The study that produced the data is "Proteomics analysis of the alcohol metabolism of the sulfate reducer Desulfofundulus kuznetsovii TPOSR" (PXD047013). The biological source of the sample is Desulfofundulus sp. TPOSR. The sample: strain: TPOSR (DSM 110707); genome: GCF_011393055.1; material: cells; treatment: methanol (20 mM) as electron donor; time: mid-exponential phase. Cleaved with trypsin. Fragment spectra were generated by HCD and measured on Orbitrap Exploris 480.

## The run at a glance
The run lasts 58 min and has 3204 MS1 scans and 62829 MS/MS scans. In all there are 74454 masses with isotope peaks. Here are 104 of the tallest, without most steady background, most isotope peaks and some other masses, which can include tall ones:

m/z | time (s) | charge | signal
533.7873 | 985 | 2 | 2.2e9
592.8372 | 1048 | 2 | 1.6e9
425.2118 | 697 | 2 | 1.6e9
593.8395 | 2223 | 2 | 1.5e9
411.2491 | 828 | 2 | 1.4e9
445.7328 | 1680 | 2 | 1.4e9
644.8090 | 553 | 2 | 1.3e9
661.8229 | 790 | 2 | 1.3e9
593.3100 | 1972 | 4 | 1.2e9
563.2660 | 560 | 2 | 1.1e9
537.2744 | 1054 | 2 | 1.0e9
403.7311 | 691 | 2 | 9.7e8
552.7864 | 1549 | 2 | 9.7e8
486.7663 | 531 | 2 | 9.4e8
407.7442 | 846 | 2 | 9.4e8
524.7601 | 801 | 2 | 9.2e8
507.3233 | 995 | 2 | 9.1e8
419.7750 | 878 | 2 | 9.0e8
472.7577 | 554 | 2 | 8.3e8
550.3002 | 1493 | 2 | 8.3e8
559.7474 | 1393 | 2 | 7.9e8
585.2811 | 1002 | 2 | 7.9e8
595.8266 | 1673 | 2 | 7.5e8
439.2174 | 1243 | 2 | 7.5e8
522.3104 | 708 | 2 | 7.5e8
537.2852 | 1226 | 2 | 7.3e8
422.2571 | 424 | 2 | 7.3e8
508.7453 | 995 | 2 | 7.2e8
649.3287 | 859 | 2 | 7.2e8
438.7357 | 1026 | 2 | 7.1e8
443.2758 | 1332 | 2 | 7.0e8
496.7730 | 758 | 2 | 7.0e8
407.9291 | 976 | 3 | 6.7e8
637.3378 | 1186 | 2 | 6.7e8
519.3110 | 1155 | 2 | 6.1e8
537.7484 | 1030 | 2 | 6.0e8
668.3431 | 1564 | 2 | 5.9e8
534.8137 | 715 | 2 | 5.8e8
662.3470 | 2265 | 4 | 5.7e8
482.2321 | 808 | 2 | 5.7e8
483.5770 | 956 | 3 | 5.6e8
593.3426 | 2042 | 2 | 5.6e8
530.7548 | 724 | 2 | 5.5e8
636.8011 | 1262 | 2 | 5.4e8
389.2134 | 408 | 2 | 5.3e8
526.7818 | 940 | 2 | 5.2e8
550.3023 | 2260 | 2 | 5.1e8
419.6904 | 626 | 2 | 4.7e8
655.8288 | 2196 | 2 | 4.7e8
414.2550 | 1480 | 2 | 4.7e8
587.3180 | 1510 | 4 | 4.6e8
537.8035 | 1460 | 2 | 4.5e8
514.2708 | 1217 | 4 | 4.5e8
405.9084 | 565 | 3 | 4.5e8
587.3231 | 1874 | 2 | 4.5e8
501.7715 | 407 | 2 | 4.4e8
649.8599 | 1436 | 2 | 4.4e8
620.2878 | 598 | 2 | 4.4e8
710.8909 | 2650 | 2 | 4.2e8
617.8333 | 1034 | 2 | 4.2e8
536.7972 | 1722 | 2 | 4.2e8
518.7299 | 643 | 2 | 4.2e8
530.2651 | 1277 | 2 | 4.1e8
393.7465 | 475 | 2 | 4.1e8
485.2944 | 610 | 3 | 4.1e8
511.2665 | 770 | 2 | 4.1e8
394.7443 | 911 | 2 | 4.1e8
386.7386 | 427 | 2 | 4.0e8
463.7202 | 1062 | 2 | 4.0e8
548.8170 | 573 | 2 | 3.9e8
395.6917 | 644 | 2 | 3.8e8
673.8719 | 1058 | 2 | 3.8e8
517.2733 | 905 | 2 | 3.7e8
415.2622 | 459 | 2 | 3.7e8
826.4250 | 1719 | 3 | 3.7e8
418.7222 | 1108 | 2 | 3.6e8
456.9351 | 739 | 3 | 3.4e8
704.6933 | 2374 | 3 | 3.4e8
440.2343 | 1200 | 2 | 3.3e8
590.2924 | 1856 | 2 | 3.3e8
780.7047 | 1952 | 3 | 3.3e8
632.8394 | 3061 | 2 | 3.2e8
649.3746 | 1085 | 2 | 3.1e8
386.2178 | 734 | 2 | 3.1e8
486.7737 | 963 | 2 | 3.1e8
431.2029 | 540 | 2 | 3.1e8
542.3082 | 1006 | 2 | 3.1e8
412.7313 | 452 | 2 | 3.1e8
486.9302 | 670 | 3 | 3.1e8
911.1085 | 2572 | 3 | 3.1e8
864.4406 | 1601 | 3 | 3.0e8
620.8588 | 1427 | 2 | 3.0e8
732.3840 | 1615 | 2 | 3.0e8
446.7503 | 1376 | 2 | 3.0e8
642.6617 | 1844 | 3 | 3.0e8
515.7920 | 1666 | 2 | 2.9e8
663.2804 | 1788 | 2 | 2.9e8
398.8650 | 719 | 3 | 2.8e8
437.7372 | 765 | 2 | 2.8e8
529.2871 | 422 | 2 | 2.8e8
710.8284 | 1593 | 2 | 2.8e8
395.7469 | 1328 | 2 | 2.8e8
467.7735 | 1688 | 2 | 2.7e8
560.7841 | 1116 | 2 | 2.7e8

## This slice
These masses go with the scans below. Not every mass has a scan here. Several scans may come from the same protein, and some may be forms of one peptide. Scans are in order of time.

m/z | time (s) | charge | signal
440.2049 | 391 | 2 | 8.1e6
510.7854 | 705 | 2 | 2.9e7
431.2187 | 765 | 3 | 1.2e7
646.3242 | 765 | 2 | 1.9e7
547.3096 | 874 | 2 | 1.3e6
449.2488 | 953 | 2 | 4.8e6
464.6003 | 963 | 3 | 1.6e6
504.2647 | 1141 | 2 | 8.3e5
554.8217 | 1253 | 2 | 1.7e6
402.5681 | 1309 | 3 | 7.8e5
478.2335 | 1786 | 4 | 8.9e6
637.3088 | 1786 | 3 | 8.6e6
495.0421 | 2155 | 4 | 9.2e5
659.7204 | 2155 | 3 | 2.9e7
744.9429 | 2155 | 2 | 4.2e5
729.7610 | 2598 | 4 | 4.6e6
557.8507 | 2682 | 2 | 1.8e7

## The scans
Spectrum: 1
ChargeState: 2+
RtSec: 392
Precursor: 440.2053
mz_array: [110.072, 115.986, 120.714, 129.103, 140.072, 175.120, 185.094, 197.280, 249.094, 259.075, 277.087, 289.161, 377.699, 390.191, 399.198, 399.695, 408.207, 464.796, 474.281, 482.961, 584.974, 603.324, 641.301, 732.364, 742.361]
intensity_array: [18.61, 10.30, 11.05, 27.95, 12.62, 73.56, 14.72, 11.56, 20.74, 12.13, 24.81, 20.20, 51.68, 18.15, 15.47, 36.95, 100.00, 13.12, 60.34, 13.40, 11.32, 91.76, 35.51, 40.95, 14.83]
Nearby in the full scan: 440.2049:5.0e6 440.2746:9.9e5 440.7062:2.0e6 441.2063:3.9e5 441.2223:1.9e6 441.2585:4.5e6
Leading candidate: M[Oxidation]EEGKNR
Assignment confidence: high, 99%
Protein: Dissimilatory sulfite reductase alpha subunit (SAMN02745219_00872, A0A1M6D9M2, Desulfofundulus thermosubterraneus)
Annotation:
175.120	y1 +R
289.161	y2 +N
474.281	y4 +GK
603.324	y5 +E
732.364	y6 +E
277.087	b2 +M[Oxidation]E
259.075	b2-H2O
249.094	a2
408.207	prec-CH4SO++

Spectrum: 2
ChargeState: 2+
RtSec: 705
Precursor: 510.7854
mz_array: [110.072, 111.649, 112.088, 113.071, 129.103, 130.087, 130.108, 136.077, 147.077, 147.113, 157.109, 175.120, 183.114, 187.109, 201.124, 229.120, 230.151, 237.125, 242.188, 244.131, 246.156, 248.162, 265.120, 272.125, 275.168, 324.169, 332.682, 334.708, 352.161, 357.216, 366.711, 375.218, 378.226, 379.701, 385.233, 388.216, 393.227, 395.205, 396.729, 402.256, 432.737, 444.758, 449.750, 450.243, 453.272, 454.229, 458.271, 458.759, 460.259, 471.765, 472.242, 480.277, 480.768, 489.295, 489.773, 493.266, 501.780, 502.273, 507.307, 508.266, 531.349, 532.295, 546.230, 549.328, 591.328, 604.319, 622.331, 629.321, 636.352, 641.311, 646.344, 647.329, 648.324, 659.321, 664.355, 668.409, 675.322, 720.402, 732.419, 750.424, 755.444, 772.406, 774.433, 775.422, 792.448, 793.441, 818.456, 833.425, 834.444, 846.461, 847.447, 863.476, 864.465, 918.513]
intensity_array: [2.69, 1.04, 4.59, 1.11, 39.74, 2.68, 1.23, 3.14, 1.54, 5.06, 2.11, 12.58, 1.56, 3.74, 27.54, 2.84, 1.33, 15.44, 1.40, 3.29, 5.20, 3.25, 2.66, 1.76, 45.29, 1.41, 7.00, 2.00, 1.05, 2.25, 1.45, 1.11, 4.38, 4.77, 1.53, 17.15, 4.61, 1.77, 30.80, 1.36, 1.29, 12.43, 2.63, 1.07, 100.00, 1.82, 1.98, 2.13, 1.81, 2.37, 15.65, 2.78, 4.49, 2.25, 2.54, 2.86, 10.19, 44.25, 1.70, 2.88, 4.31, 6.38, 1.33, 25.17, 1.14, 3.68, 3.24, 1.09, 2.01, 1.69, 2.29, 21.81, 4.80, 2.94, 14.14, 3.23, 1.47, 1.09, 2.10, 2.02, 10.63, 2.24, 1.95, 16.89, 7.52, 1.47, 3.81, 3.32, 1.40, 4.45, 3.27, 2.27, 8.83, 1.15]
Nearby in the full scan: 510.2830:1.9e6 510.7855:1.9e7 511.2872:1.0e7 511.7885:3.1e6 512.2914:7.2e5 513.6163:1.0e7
Leading candidate: DIKDFRAR
Assignment confidence: high, 99%
Protein: Dissimilatory sulfite reductase alpha subunit (SAMN02745219_00872, A0A1M6D9M2, Desulfofundulus thermosubterraneus)
Annotation:
175.120	y1 +R
246.156	y2 +A
402.256	y3 +R
549.328	y4 +F
275.168	y4++
664.355	y5 +D
332.682	y5++
792.448	y6 +K
396.729	y6++
453.272	y7++ +I
229.120	b2 +DI
357.216	b3 +K
472.242	b4 +D
157.109	y1-H2O
385.233	y3-NH3
646.344	y5-H2O
647.329	y5-NH3
324.169	y5-NH3++
774.433	y6-H2O
444.758	y7-NH3++
454.229	b4-H2O
379.701	b6-NH3++
201.124	a2
501.780	prec-H2O++
502.273	prec-NH3++
242.188	int IK
244.131	int KD
375.218	int FRA
112.088	imm(R-NH3)

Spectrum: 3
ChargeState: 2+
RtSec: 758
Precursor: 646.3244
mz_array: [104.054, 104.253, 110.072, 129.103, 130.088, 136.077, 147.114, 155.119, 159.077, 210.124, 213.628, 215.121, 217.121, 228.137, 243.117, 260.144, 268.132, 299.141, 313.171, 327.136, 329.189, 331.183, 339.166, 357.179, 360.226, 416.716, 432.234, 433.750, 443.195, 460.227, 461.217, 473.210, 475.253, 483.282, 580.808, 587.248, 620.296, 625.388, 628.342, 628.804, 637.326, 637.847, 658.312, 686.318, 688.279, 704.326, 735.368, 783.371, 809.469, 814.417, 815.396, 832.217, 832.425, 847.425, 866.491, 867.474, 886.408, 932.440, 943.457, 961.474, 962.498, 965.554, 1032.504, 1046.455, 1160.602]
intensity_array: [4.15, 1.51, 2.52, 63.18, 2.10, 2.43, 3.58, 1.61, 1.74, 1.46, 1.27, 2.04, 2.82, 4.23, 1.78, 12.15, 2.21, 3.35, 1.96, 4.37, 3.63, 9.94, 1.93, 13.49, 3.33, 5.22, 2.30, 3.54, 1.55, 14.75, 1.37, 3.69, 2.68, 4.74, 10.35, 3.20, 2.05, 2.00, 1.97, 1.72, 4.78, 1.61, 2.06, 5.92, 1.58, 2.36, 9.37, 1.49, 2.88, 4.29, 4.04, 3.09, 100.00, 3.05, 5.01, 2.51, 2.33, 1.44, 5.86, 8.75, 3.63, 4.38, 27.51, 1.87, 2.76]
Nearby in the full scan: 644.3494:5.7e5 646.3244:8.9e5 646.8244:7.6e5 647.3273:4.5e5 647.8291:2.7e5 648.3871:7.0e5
Leading candidate: MKAEPPYDNVK
Assignment confidence: high, 99%
Protein: Dissimilatory sulfite reductase alpha subunit (SAMN02745219_00872, A0A1M6D9M2, Desulfofundulus thermosubterraneus)
Annotation:
147.114	y1 +K
360.226	y3 +NV
475.253	y4 +D
735.368	y6 +PY
832.425	y7 +P
416.716	y7++
961.474	y8 +E
1032.504	y9 +A
1160.602	y10 +K
580.808	y10++
260.144	b2 +MK
331.183	b3 +A
460.227	b4 +E
1046.455	b9
129.103	y1-H2O
130.088	y1-NH3
814.417	y7-H2O
815.396	y7-NH3
943.457	y8-H2O
243.117	b2-NH3
313.171	b3-H2O
443.195	b4-NH3
432.234	a4
637.326	prec-H2O++
587.248	int PPYDN
686.318	int PPYDNV
104.054	imm(M)
136.077	imm(Y)

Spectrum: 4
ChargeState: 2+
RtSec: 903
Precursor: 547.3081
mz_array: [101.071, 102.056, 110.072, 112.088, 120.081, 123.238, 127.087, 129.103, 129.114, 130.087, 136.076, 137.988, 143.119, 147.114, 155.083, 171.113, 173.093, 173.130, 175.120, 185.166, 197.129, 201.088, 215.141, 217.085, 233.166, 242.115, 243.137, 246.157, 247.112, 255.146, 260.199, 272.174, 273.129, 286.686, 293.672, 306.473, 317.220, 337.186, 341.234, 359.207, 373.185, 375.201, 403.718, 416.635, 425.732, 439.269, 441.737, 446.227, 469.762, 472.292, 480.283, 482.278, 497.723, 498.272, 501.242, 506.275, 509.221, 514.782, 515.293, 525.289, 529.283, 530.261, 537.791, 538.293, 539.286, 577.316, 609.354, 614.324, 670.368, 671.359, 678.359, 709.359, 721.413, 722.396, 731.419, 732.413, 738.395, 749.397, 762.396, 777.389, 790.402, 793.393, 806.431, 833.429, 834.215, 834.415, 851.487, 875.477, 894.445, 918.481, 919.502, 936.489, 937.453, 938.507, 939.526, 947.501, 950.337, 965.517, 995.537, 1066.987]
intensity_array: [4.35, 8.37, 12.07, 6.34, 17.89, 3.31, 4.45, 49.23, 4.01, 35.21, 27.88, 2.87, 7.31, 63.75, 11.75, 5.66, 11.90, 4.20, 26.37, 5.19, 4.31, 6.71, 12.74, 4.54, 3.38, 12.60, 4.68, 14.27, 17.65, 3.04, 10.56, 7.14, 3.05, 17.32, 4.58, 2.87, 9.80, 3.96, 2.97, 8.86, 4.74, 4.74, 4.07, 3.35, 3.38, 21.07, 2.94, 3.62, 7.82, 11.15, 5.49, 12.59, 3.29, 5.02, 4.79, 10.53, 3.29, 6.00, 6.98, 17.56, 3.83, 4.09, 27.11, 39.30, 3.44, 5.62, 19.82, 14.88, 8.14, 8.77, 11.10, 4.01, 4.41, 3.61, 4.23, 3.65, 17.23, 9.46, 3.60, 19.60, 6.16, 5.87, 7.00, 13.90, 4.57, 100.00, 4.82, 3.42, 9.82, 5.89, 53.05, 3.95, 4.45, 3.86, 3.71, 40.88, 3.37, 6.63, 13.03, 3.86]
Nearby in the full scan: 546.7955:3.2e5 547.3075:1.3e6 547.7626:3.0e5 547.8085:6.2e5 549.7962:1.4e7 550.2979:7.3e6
Leading candidate: TDRGALYGIK
Assignment confidence: high, 99%
Protein: PrkA AAA domain-containing protein (SAMN02745219_01292, A0A1M6EV85, Desulfofundulus thermosubterraneus)
Annotation:
147.114	y1 +K
260.199	y2 +I
317.220	y3 +G
480.283	y4 +Y
439.269	y8++
217.085	b2 +TD
373.185	b3 +R
501.242	b5 +GA
614.324	b6 +L
777.389	b7 +Y
834.415	b8 +G
947.501	b9 +I
129.103	y1-H2O
130.087	y1-NH3
749.397	a7
919.502	a9
112.088	imm(R-NH3)
129.114	imm(R)
136.076	imm(Y)

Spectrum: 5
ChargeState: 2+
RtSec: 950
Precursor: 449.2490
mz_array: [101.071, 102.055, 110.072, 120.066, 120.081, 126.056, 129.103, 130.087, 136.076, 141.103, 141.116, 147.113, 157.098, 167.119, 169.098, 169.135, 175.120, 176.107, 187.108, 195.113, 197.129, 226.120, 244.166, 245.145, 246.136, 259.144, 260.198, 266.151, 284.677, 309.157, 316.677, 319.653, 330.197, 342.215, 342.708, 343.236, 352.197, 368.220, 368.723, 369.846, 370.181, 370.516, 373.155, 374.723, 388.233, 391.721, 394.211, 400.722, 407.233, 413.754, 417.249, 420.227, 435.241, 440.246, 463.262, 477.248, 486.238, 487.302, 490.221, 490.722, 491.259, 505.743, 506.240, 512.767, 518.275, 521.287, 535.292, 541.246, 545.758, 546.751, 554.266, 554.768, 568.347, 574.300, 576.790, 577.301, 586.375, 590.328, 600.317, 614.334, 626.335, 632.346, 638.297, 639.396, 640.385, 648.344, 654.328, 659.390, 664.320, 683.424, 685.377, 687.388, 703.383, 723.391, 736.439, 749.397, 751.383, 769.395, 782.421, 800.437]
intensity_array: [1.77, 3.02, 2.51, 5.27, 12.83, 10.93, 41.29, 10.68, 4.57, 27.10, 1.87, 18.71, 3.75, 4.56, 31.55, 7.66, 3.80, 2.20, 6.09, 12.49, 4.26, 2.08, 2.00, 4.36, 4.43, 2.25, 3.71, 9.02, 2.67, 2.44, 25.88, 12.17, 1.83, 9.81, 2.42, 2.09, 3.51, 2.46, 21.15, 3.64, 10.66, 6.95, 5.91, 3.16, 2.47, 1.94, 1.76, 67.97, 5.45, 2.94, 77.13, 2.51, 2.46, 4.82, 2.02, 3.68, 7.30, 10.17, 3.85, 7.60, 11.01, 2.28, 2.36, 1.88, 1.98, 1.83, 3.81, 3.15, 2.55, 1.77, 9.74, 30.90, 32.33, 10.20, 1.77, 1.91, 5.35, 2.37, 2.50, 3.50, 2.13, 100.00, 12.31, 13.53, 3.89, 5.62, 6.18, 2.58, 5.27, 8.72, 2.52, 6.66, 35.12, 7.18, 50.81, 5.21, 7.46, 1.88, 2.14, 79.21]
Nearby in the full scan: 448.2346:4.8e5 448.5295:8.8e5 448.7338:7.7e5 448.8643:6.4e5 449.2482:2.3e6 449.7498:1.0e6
Leading candidate: PPAPQM[Oxidation]IK
Assignment confidence: high, 99%
Protein: Dissimilatory sulfite reductase alpha subunit (SAMN02745219_00872, A0A1M6D9M2, Desulfofundulus thermosubterraneus)
Annotation:
147.113	y1 +K
260.198	y2 +I
407.233	y3 +M[Oxidation]
535.292	y4 +Q
632.346	y5 +P
316.677	y5++
703.383	y6 +A
352.197	y6++
800.437	y7 +P
400.722	y7++
195.113	b2 +PP
266.151	b3 +A
491.259	b5 +PQ
638.297	b6 +M[Oxidation]
751.383	b7 +I
129.103	y1-H2O
130.087	y1-NH3
343.236	y3-CH4SO
568.347	y5-CH4SO
284.677	y5-CH4SO++
736.439	y7-CH4SO
368.723	y7-CH4SO++
574.300	b6-CH4SO
687.388	b7-CH4SO
167.119	a2
723.391	a7
417.249	prec-CH4SO++
440.246	prec-H2O++
373.155	int PQM[Oxidation]
394.211	int PAPQ
486.238	int PQM[Oxidation]I
541.246	int PAPQM[Oxidation]
654.328	int PAPQM[Oxidation]I
101.071	imm(Q)

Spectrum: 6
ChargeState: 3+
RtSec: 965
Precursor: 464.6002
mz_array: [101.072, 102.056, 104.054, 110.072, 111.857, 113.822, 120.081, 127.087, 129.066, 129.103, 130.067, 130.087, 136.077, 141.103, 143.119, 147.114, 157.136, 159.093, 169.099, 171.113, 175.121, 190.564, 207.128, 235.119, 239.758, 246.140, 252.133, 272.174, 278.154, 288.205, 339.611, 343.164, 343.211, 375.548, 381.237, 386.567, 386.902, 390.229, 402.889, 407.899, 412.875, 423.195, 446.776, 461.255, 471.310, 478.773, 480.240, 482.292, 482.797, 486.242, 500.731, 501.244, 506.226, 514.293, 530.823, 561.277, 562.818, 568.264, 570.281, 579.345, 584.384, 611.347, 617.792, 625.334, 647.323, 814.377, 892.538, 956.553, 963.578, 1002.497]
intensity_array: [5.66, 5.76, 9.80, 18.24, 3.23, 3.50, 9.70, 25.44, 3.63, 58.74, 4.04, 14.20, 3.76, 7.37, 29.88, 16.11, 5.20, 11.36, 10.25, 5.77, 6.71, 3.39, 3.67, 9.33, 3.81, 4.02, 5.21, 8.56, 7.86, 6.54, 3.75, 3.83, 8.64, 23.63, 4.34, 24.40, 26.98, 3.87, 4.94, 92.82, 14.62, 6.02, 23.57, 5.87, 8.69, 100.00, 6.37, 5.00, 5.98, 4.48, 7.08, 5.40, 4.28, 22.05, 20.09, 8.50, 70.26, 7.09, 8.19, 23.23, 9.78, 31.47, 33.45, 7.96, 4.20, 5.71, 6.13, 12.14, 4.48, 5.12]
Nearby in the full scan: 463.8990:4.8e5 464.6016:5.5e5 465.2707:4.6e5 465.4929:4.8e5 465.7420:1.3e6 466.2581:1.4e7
Leading candidate: GLPPAPQM[Oxidation]IKAPR
Assignment confidence: high, 99%
Protein: Dissimilatory sulfite reductase alpha subunit (SAMN02745219_00872, A0A1M6D9M2, Desulfofundulus thermosubterraneus)
Annotation:
175.121	y1 +R
272.174	y2 +P
343.211	y3 +A
471.310	y4 +K
584.384	y5 +I
956.553	y8 +PQM[Oxidation]
478.773	y8++
514.293	y9++ +A
562.818	y10++ +P
375.548	y10+++
611.347	y11++ +P
407.899	y11+++
171.113	b2 +GL
892.538	y8-CH4SO
446.776	y8-CH4SO++
963.578	y9-CH4SO
482.292	y9-CH4SO++
530.823	y10-CH4SO++
579.345	y11-CH4SO++
143.119	a2
486.242	int PQM[Oxidation]I
101.072	imm(Q)
104.054	imm(M)
482.797	y9-CH4SO++ 13C

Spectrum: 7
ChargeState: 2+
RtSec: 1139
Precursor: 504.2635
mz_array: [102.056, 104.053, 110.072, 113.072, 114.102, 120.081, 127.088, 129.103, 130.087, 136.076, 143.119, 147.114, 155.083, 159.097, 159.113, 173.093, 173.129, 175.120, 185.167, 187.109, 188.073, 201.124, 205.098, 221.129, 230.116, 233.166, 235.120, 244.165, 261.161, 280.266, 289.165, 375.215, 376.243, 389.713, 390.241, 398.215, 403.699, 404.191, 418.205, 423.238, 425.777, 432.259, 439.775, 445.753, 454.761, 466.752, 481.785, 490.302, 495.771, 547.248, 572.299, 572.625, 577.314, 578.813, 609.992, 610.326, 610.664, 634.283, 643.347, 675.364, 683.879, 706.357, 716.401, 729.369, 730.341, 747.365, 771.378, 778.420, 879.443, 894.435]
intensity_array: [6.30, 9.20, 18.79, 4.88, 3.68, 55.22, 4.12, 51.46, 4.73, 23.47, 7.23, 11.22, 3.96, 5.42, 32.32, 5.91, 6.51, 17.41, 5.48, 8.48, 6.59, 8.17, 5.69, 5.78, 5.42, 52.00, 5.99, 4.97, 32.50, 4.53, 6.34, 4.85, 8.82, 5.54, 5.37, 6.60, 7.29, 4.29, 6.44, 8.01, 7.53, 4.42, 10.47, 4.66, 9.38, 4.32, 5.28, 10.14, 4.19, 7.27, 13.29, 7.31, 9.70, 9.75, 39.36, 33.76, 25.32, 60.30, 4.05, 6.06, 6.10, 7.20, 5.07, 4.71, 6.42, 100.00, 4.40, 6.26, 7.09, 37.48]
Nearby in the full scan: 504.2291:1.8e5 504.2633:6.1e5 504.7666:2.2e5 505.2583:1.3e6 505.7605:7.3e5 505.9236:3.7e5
Leading candidate: IFLSEENR
Assignment confidence: high, 99%
Protein: PrkA AAA domain-containing protein (SAMN02745219_01292, A0A1M6EV85, Desulfofundulus thermosubterraneus)
Annotation:
175.120	y1 +R
289.165	y2 +N
418.205	y3 +E
547.248	y4 +E
634.283	y5 +S
747.365	y6 +L
894.435	y7 +F
261.161	b2 +IF
730.341	y6-NH3
233.166	a2
173.129	int LS-CO
201.124	int LS
102.056	imm(E)
120.081	imm(F)

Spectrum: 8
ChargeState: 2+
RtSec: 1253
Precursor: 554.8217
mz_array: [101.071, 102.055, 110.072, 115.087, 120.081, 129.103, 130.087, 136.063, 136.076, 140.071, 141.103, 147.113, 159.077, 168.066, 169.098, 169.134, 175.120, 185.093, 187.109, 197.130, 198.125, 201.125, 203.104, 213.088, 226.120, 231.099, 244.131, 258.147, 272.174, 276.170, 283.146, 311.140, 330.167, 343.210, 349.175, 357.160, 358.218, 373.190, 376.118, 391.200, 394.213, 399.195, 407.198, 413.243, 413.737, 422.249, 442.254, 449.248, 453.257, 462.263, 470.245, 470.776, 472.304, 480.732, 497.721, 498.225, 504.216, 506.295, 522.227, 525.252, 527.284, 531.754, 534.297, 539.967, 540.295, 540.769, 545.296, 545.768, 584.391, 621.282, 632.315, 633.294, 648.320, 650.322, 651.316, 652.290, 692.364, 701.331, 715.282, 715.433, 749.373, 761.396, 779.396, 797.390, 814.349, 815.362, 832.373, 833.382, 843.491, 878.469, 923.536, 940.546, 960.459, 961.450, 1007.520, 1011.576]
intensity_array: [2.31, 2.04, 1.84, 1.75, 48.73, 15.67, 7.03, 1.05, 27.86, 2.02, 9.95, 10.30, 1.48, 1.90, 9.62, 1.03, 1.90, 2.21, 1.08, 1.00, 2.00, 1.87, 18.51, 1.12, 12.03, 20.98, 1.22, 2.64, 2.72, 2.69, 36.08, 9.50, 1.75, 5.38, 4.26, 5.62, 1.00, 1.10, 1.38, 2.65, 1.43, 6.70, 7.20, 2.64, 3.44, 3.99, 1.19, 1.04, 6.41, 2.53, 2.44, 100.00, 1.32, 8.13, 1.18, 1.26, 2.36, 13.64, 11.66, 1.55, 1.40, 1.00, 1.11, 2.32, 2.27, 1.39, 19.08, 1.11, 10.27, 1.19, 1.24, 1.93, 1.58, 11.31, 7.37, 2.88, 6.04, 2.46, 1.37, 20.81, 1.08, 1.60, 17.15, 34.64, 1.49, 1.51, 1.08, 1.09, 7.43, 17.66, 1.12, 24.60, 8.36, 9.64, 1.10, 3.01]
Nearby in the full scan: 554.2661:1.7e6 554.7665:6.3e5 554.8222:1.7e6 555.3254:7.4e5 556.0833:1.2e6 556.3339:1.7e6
Relative to scan 6, this peptide measures about 283.15 Da lighter. Recurring here: that scan's y1, y2, y3 and y5.
Leading candidate: PAPQMIKAPR
Assignment confidence: high, 99%
Protein: Dissimilatory sulfite reductase alpha subunit (SAMN02745219_00872, A0A1M6D9M2, Desulfofundulus thermosubterraneus)
Annotation:
175.120	y1 +R
272.174	y2 +P
343.210	y3 +A
584.391	y5 +IK
715.433	y6 +M
358.218	y6++
843.491	y7 +Q
422.249	y7++
940.546	y8 +P
470.776	y8++
1011.576	y9 +A
506.295	y9++
169.098	b2 +PA
394.213	b4 +PQ
525.252	b5 +M
413.737	y7-NH3++
462.263	y8-NH3++
141.103	a2
357.160	int PQM
373.190	int QMI
470.245	int PQMI
101.071	imm(Q)

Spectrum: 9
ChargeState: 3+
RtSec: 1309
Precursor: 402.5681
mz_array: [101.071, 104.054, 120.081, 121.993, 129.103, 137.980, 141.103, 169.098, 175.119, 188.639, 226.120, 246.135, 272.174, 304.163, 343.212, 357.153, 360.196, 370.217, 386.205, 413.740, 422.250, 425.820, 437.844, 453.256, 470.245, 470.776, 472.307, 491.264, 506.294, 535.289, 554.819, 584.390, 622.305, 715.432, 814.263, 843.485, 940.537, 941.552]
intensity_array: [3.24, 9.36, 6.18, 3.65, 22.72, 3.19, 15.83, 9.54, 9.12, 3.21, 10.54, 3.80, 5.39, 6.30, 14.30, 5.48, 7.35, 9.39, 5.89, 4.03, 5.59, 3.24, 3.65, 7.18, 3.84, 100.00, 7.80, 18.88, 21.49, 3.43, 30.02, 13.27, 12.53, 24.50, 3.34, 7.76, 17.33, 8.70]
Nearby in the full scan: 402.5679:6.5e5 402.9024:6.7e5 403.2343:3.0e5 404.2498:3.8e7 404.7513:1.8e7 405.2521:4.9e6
Against scan 8, the neutral mass is about 97.05 Da heavier. Shared peaks include scan 8's y3, y5, y6, y7, y7++, y8, y8++ and y9++. Shifted by that mass: scan 8's b4 to 491.264 (b5 here), b5 to 622.305 (b6 here).
Leading candidate: PPAPQMIKAPR
Assignment confidence: high, 99%
Protein: Dissimilatory sulfite reductase alpha subunit (SAMN02745219_00872, A0A1M6D9M2, Desulfofundulus thermosubterraneus)
Annotation:
175.119	y1 +R
272.174	y2 +P
343.212	y3 +A
584.390	y5 +IK
715.432	y6 +M
843.485	y7 +Q
422.250	y7++
940.537	y8 +P
470.776	y8++
506.294	y9++ +A
554.819	y10++ +P
370.217	y10+++
491.264	b5
622.305	b6 +M
413.740	y7-NH3++
141.103	int PA-CO
169.098	int PA
226.120	int PQ
470.245	int PQMI
101.071	imm(Q)
104.054	imm(M)

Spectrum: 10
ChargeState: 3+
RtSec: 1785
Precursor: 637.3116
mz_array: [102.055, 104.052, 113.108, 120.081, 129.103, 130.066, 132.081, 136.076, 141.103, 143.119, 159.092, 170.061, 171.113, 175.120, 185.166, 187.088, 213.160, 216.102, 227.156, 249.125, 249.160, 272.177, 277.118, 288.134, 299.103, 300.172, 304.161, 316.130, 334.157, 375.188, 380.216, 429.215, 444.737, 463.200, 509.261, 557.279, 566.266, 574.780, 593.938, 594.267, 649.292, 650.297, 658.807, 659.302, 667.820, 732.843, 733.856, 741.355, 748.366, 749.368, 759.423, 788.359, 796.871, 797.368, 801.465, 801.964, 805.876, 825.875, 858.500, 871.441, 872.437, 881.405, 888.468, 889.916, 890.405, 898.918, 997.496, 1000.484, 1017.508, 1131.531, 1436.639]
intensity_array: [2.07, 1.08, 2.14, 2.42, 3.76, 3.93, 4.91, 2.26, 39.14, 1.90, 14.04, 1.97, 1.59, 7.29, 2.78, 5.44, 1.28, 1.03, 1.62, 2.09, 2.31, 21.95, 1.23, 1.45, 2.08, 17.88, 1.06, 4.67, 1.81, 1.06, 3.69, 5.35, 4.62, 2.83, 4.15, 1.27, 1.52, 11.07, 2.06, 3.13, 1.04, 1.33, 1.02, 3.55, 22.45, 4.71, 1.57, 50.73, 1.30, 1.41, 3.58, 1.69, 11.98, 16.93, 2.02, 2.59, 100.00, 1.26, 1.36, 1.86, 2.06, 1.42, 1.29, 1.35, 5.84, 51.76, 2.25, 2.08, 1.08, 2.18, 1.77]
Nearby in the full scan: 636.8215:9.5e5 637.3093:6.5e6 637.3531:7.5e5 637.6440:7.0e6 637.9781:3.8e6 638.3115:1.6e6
Leading candidate: IWEFWMEEGKNRER
Assignment confidence: high, 99%
Protein: Dissimilatory sulfite reductase alpha subunit (SAMN02745219_00872, A0A1M6D9M2, Desulfofundulus thermosubterraneus)
Annotation:
175.120	y1 +R
304.161	y2 +E
759.423	y6
380.216	y6++
888.468	y7 +E
444.737	y7++
1017.508	y8 +E
509.261	y8++
574.780	y9++ +M
667.820	y10++ +W
741.355	y11++ +F
805.876	y12++ +E
898.918	y13++ +W
300.172	b2 +IW
429.215	b3 +E
557.279	y4-NH3
871.441	y7-NH3
1000.484	y8-NH3
1131.531	y9-NH3
566.266	y9-NH3++
659.302	y10-NH3++
732.843	y11-NH3++
796.871	y12-H2O++
797.368	y12-NH3++
889.916	y13-H2O++
890.405	y13-NH3++
272.177	a2
249.125	int EF-CO
277.118	int EF
288.134	int WE-CO
316.130	int WE
334.157	int FW
463.200	int WEF
102.055	imm(E)
104.052	imm(M)
120.081	imm(F)
159.092	imm(W)
872.437	y7-NH3 13C

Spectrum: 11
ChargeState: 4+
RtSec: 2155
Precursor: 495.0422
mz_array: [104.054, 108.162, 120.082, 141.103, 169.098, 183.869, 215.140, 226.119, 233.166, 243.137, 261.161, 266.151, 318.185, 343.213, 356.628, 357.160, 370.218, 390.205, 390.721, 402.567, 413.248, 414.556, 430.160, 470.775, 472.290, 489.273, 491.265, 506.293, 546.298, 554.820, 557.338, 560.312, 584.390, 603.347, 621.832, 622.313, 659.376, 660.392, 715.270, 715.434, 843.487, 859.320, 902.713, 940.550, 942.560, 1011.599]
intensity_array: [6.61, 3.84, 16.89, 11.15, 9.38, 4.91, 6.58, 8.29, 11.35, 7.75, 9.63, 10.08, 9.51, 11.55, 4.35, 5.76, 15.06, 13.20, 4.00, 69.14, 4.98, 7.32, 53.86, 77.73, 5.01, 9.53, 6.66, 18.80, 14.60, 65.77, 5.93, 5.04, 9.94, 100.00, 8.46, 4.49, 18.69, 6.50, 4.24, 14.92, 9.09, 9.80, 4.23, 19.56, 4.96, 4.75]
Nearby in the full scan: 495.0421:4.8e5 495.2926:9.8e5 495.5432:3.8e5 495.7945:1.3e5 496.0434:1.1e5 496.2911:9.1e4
Relative to scan 9, this peptide measures about 771.46 Da heavier. Shared peaks include that scan's y5, y6, y7, y8, y8++, y9++, y10++ and y10+++.
Leading candidate: FLEVIGLPPAPQMIKAPR
Assignment confidence: high, 99%
Protein: Dissimilatory sulfite reductase alpha subunit (SAMN02745219_00872, A0A1M6D9M2, Desulfofundulus thermosubterraneus)
Annotation:
343.213	y3 +APR
584.390	y5 +IK
715.434	y6 +M
843.487	y7 +Q
940.550	y8 +P
470.775	y8++
506.293	y9++ +A
554.820	y10++ +P
370.218	y10+++
603.347	y11++ +P
402.567	y11+++
261.161	b2 +FL
390.205	b3 +E
489.273	b4 +V
659.376	b6 +IG
233.166	a2
141.103	int PA-CO
169.098	int PA
215.140	int LE-CO
226.119	int PQ
243.137	int LE
266.151	int PPA
357.160	int PQM
491.265	int PPAPQ
104.054	imm(M)
120.082	imm(F)

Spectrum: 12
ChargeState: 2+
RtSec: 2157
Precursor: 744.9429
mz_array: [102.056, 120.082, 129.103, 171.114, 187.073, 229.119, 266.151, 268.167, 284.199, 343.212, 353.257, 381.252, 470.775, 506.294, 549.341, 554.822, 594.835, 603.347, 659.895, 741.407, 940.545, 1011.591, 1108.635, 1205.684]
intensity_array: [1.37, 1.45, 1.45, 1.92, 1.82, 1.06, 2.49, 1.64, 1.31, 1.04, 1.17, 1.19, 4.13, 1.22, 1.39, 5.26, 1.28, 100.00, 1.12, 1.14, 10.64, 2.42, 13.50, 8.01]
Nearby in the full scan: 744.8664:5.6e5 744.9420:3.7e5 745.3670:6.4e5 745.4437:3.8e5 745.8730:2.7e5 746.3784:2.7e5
Against scan 9, this peptide measures about 283.19 Da heavier. Shared peaks include scan 9's y3, y8, y8++, y9++ and y10++.
Leading candidate: IGLPPAPQMIKAPR
Assignment confidence: fairly high, 90%
Protein: Dissimilatory sulfite reductase alpha subunit (SAMN02745219_00872, A0A1M6D9M2, Desulfofundulus thermosubterraneus)
Annotation:
343.212	y3 +APR
940.545	y8
470.775	y8++
1011.591	y9 +A
506.294	y9++
1108.635	y10 +P
554.822	y10++
1205.684	y11 +P
603.347	y11++
659.895	y12++ +L
171.114	b2 +IG
284.199	b3 +L
381.252	b4 +P
549.341	b6 +PA
594.835	y11-NH3++
353.257	a4
266.151	int PPA
268.167	int GLP

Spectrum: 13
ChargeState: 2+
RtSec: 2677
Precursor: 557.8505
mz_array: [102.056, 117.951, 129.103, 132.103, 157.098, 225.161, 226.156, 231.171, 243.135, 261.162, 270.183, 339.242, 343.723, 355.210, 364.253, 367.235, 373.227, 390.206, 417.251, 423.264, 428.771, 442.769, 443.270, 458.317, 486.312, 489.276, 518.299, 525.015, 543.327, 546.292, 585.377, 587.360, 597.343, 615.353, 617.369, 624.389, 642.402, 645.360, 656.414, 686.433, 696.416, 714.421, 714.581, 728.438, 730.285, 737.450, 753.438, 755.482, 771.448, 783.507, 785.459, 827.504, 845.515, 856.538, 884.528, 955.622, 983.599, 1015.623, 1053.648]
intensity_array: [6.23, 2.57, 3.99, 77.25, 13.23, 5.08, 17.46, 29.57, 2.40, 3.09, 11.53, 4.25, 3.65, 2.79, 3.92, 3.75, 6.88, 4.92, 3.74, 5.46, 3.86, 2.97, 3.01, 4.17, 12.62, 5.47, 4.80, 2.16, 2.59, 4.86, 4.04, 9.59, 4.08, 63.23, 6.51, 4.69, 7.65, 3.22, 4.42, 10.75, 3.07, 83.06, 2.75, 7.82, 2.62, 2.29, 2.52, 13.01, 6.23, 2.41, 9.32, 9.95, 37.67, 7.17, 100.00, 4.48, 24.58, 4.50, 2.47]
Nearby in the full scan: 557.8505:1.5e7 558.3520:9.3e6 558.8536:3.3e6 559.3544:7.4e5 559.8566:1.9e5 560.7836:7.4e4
Leading candidate: VGLPKFLEVI
Assignment confidence: high, 99%
Protein: Dissimilatory sulfite reductase alpha subunit (SAMN02745219_00872, A0A1M6D9M2, Desulfofundulus thermosubterraneus)
Annotation:
132.103	y1 +I
231.171	y2 +V
845.515	y7
423.264	y7++
1015.623	y9 +GL
157.098	b2 +VG
270.183	b3 +L
367.235	b4 +P
642.402	b6 +KF
755.482	b7 +L
884.528	b8 +E
442.769	b8++
983.599	b9 +V
827.504	y7-H2O
624.389	b6-H2O
129.103	a2
339.242	a4
856.538	a8
226.156	int PK
243.135	int LE
261.162	int FL
373.227	int PKF
390.206	int FLE
486.312	int LPKF
489.276	int FLEV
518.299	int KFLE
615.353	int PKFLE
714.421	int PKFLEV
102.056	imm(E)
443.270	b8++ 13C

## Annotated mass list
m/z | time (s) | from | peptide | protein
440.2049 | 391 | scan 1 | M[Oxidation]EEGKNR | Dissimilatory sulfite reductase alpha subunit (A0A1M6D9M2)
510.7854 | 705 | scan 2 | DIKDFRAR | Dissimilatory sulfite reductase alpha subunit (A0A1M6D9M2)
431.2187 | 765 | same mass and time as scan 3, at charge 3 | MKAEPPYDNVK | Dissimilatory sulfite reductase alpha subunit (A0A1M6D9M2)
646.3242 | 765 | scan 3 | MKAEPPYDNVK | Dissimilatory sulfite reductase alpha subunit (A0A1M6D9M2)
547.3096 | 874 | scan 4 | TDRGALYGIK | PrkA AAA domain-containing protein (A0A1M6EV85)
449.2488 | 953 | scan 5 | PPAPQM[Oxidation]IK | Dissimilatory sulfite reductase alpha subunit (A0A1M6D9M2)
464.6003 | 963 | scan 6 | GLPPAPQM[Oxidation]IKAPR | Dissimilatory sulfite reductase alpha subunit (A0A1M6D9M2)
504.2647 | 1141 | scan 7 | IFLSEENR | PrkA AAA domain-containing protein (A0A1M6EV85)
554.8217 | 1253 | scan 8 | PAPQMIKAPR | Dissimilatory sulfite reductase alpha subunit (A0A1M6D9M2)
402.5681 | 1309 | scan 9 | PPAPQMIKAPR | Dissimilatory sulfite reductase alpha subunit (A0A1M6D9M2)
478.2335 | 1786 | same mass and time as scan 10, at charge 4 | IWEFWMEEGKNRER | Dissimilatory sulfite reductase alpha subunit (A0A1M6D9M2)
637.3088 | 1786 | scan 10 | IWEFWMEEGKNRER | Dissimilatory sulfite reductase alpha subunit (A0A1M6D9M2)
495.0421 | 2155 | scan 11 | FLEVIGLPPAPQMIKAPR | Dissimilatory sulfite reductase alpha subunit (A0A1M6D9M2)
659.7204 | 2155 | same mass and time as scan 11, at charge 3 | FLEVIGLPPAPQMIKAPR | Dissimilatory sulfite reductase alpha subunit (A0A1M6D9M2)
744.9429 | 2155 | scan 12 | IGLPPAPQMIKAPR | Dissimilatory sulfite reductase alpha subunit (A0A1M6D9M2)
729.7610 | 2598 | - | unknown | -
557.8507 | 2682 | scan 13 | VGLPKFLEVI | Dissimilatory sulfite reductase alpha subunit (A0A1M6D9M2)

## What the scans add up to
- Scans 1, 2, 3, 5, 6, 8, 9, 10, 11, 12 and 13: 11 peptides of Dissimilatory sulfite reductase alpha subunit (SAMN02745219_00872, A0A1M6D9M2, Desulfofundulus thermosubterraneus). These scans cover residues 383-393, 399-412, 420-442 and 461-468 of its 471 residues.
- Scans 4 and 7: 2 peptides of PrkA AAA domain-containing protein (SAMN02745219_01292, A0A1M6EV85, Desulfofundulus thermosubterraneus). These scans cover residues 125-134 and 190-197 of its 288 residues.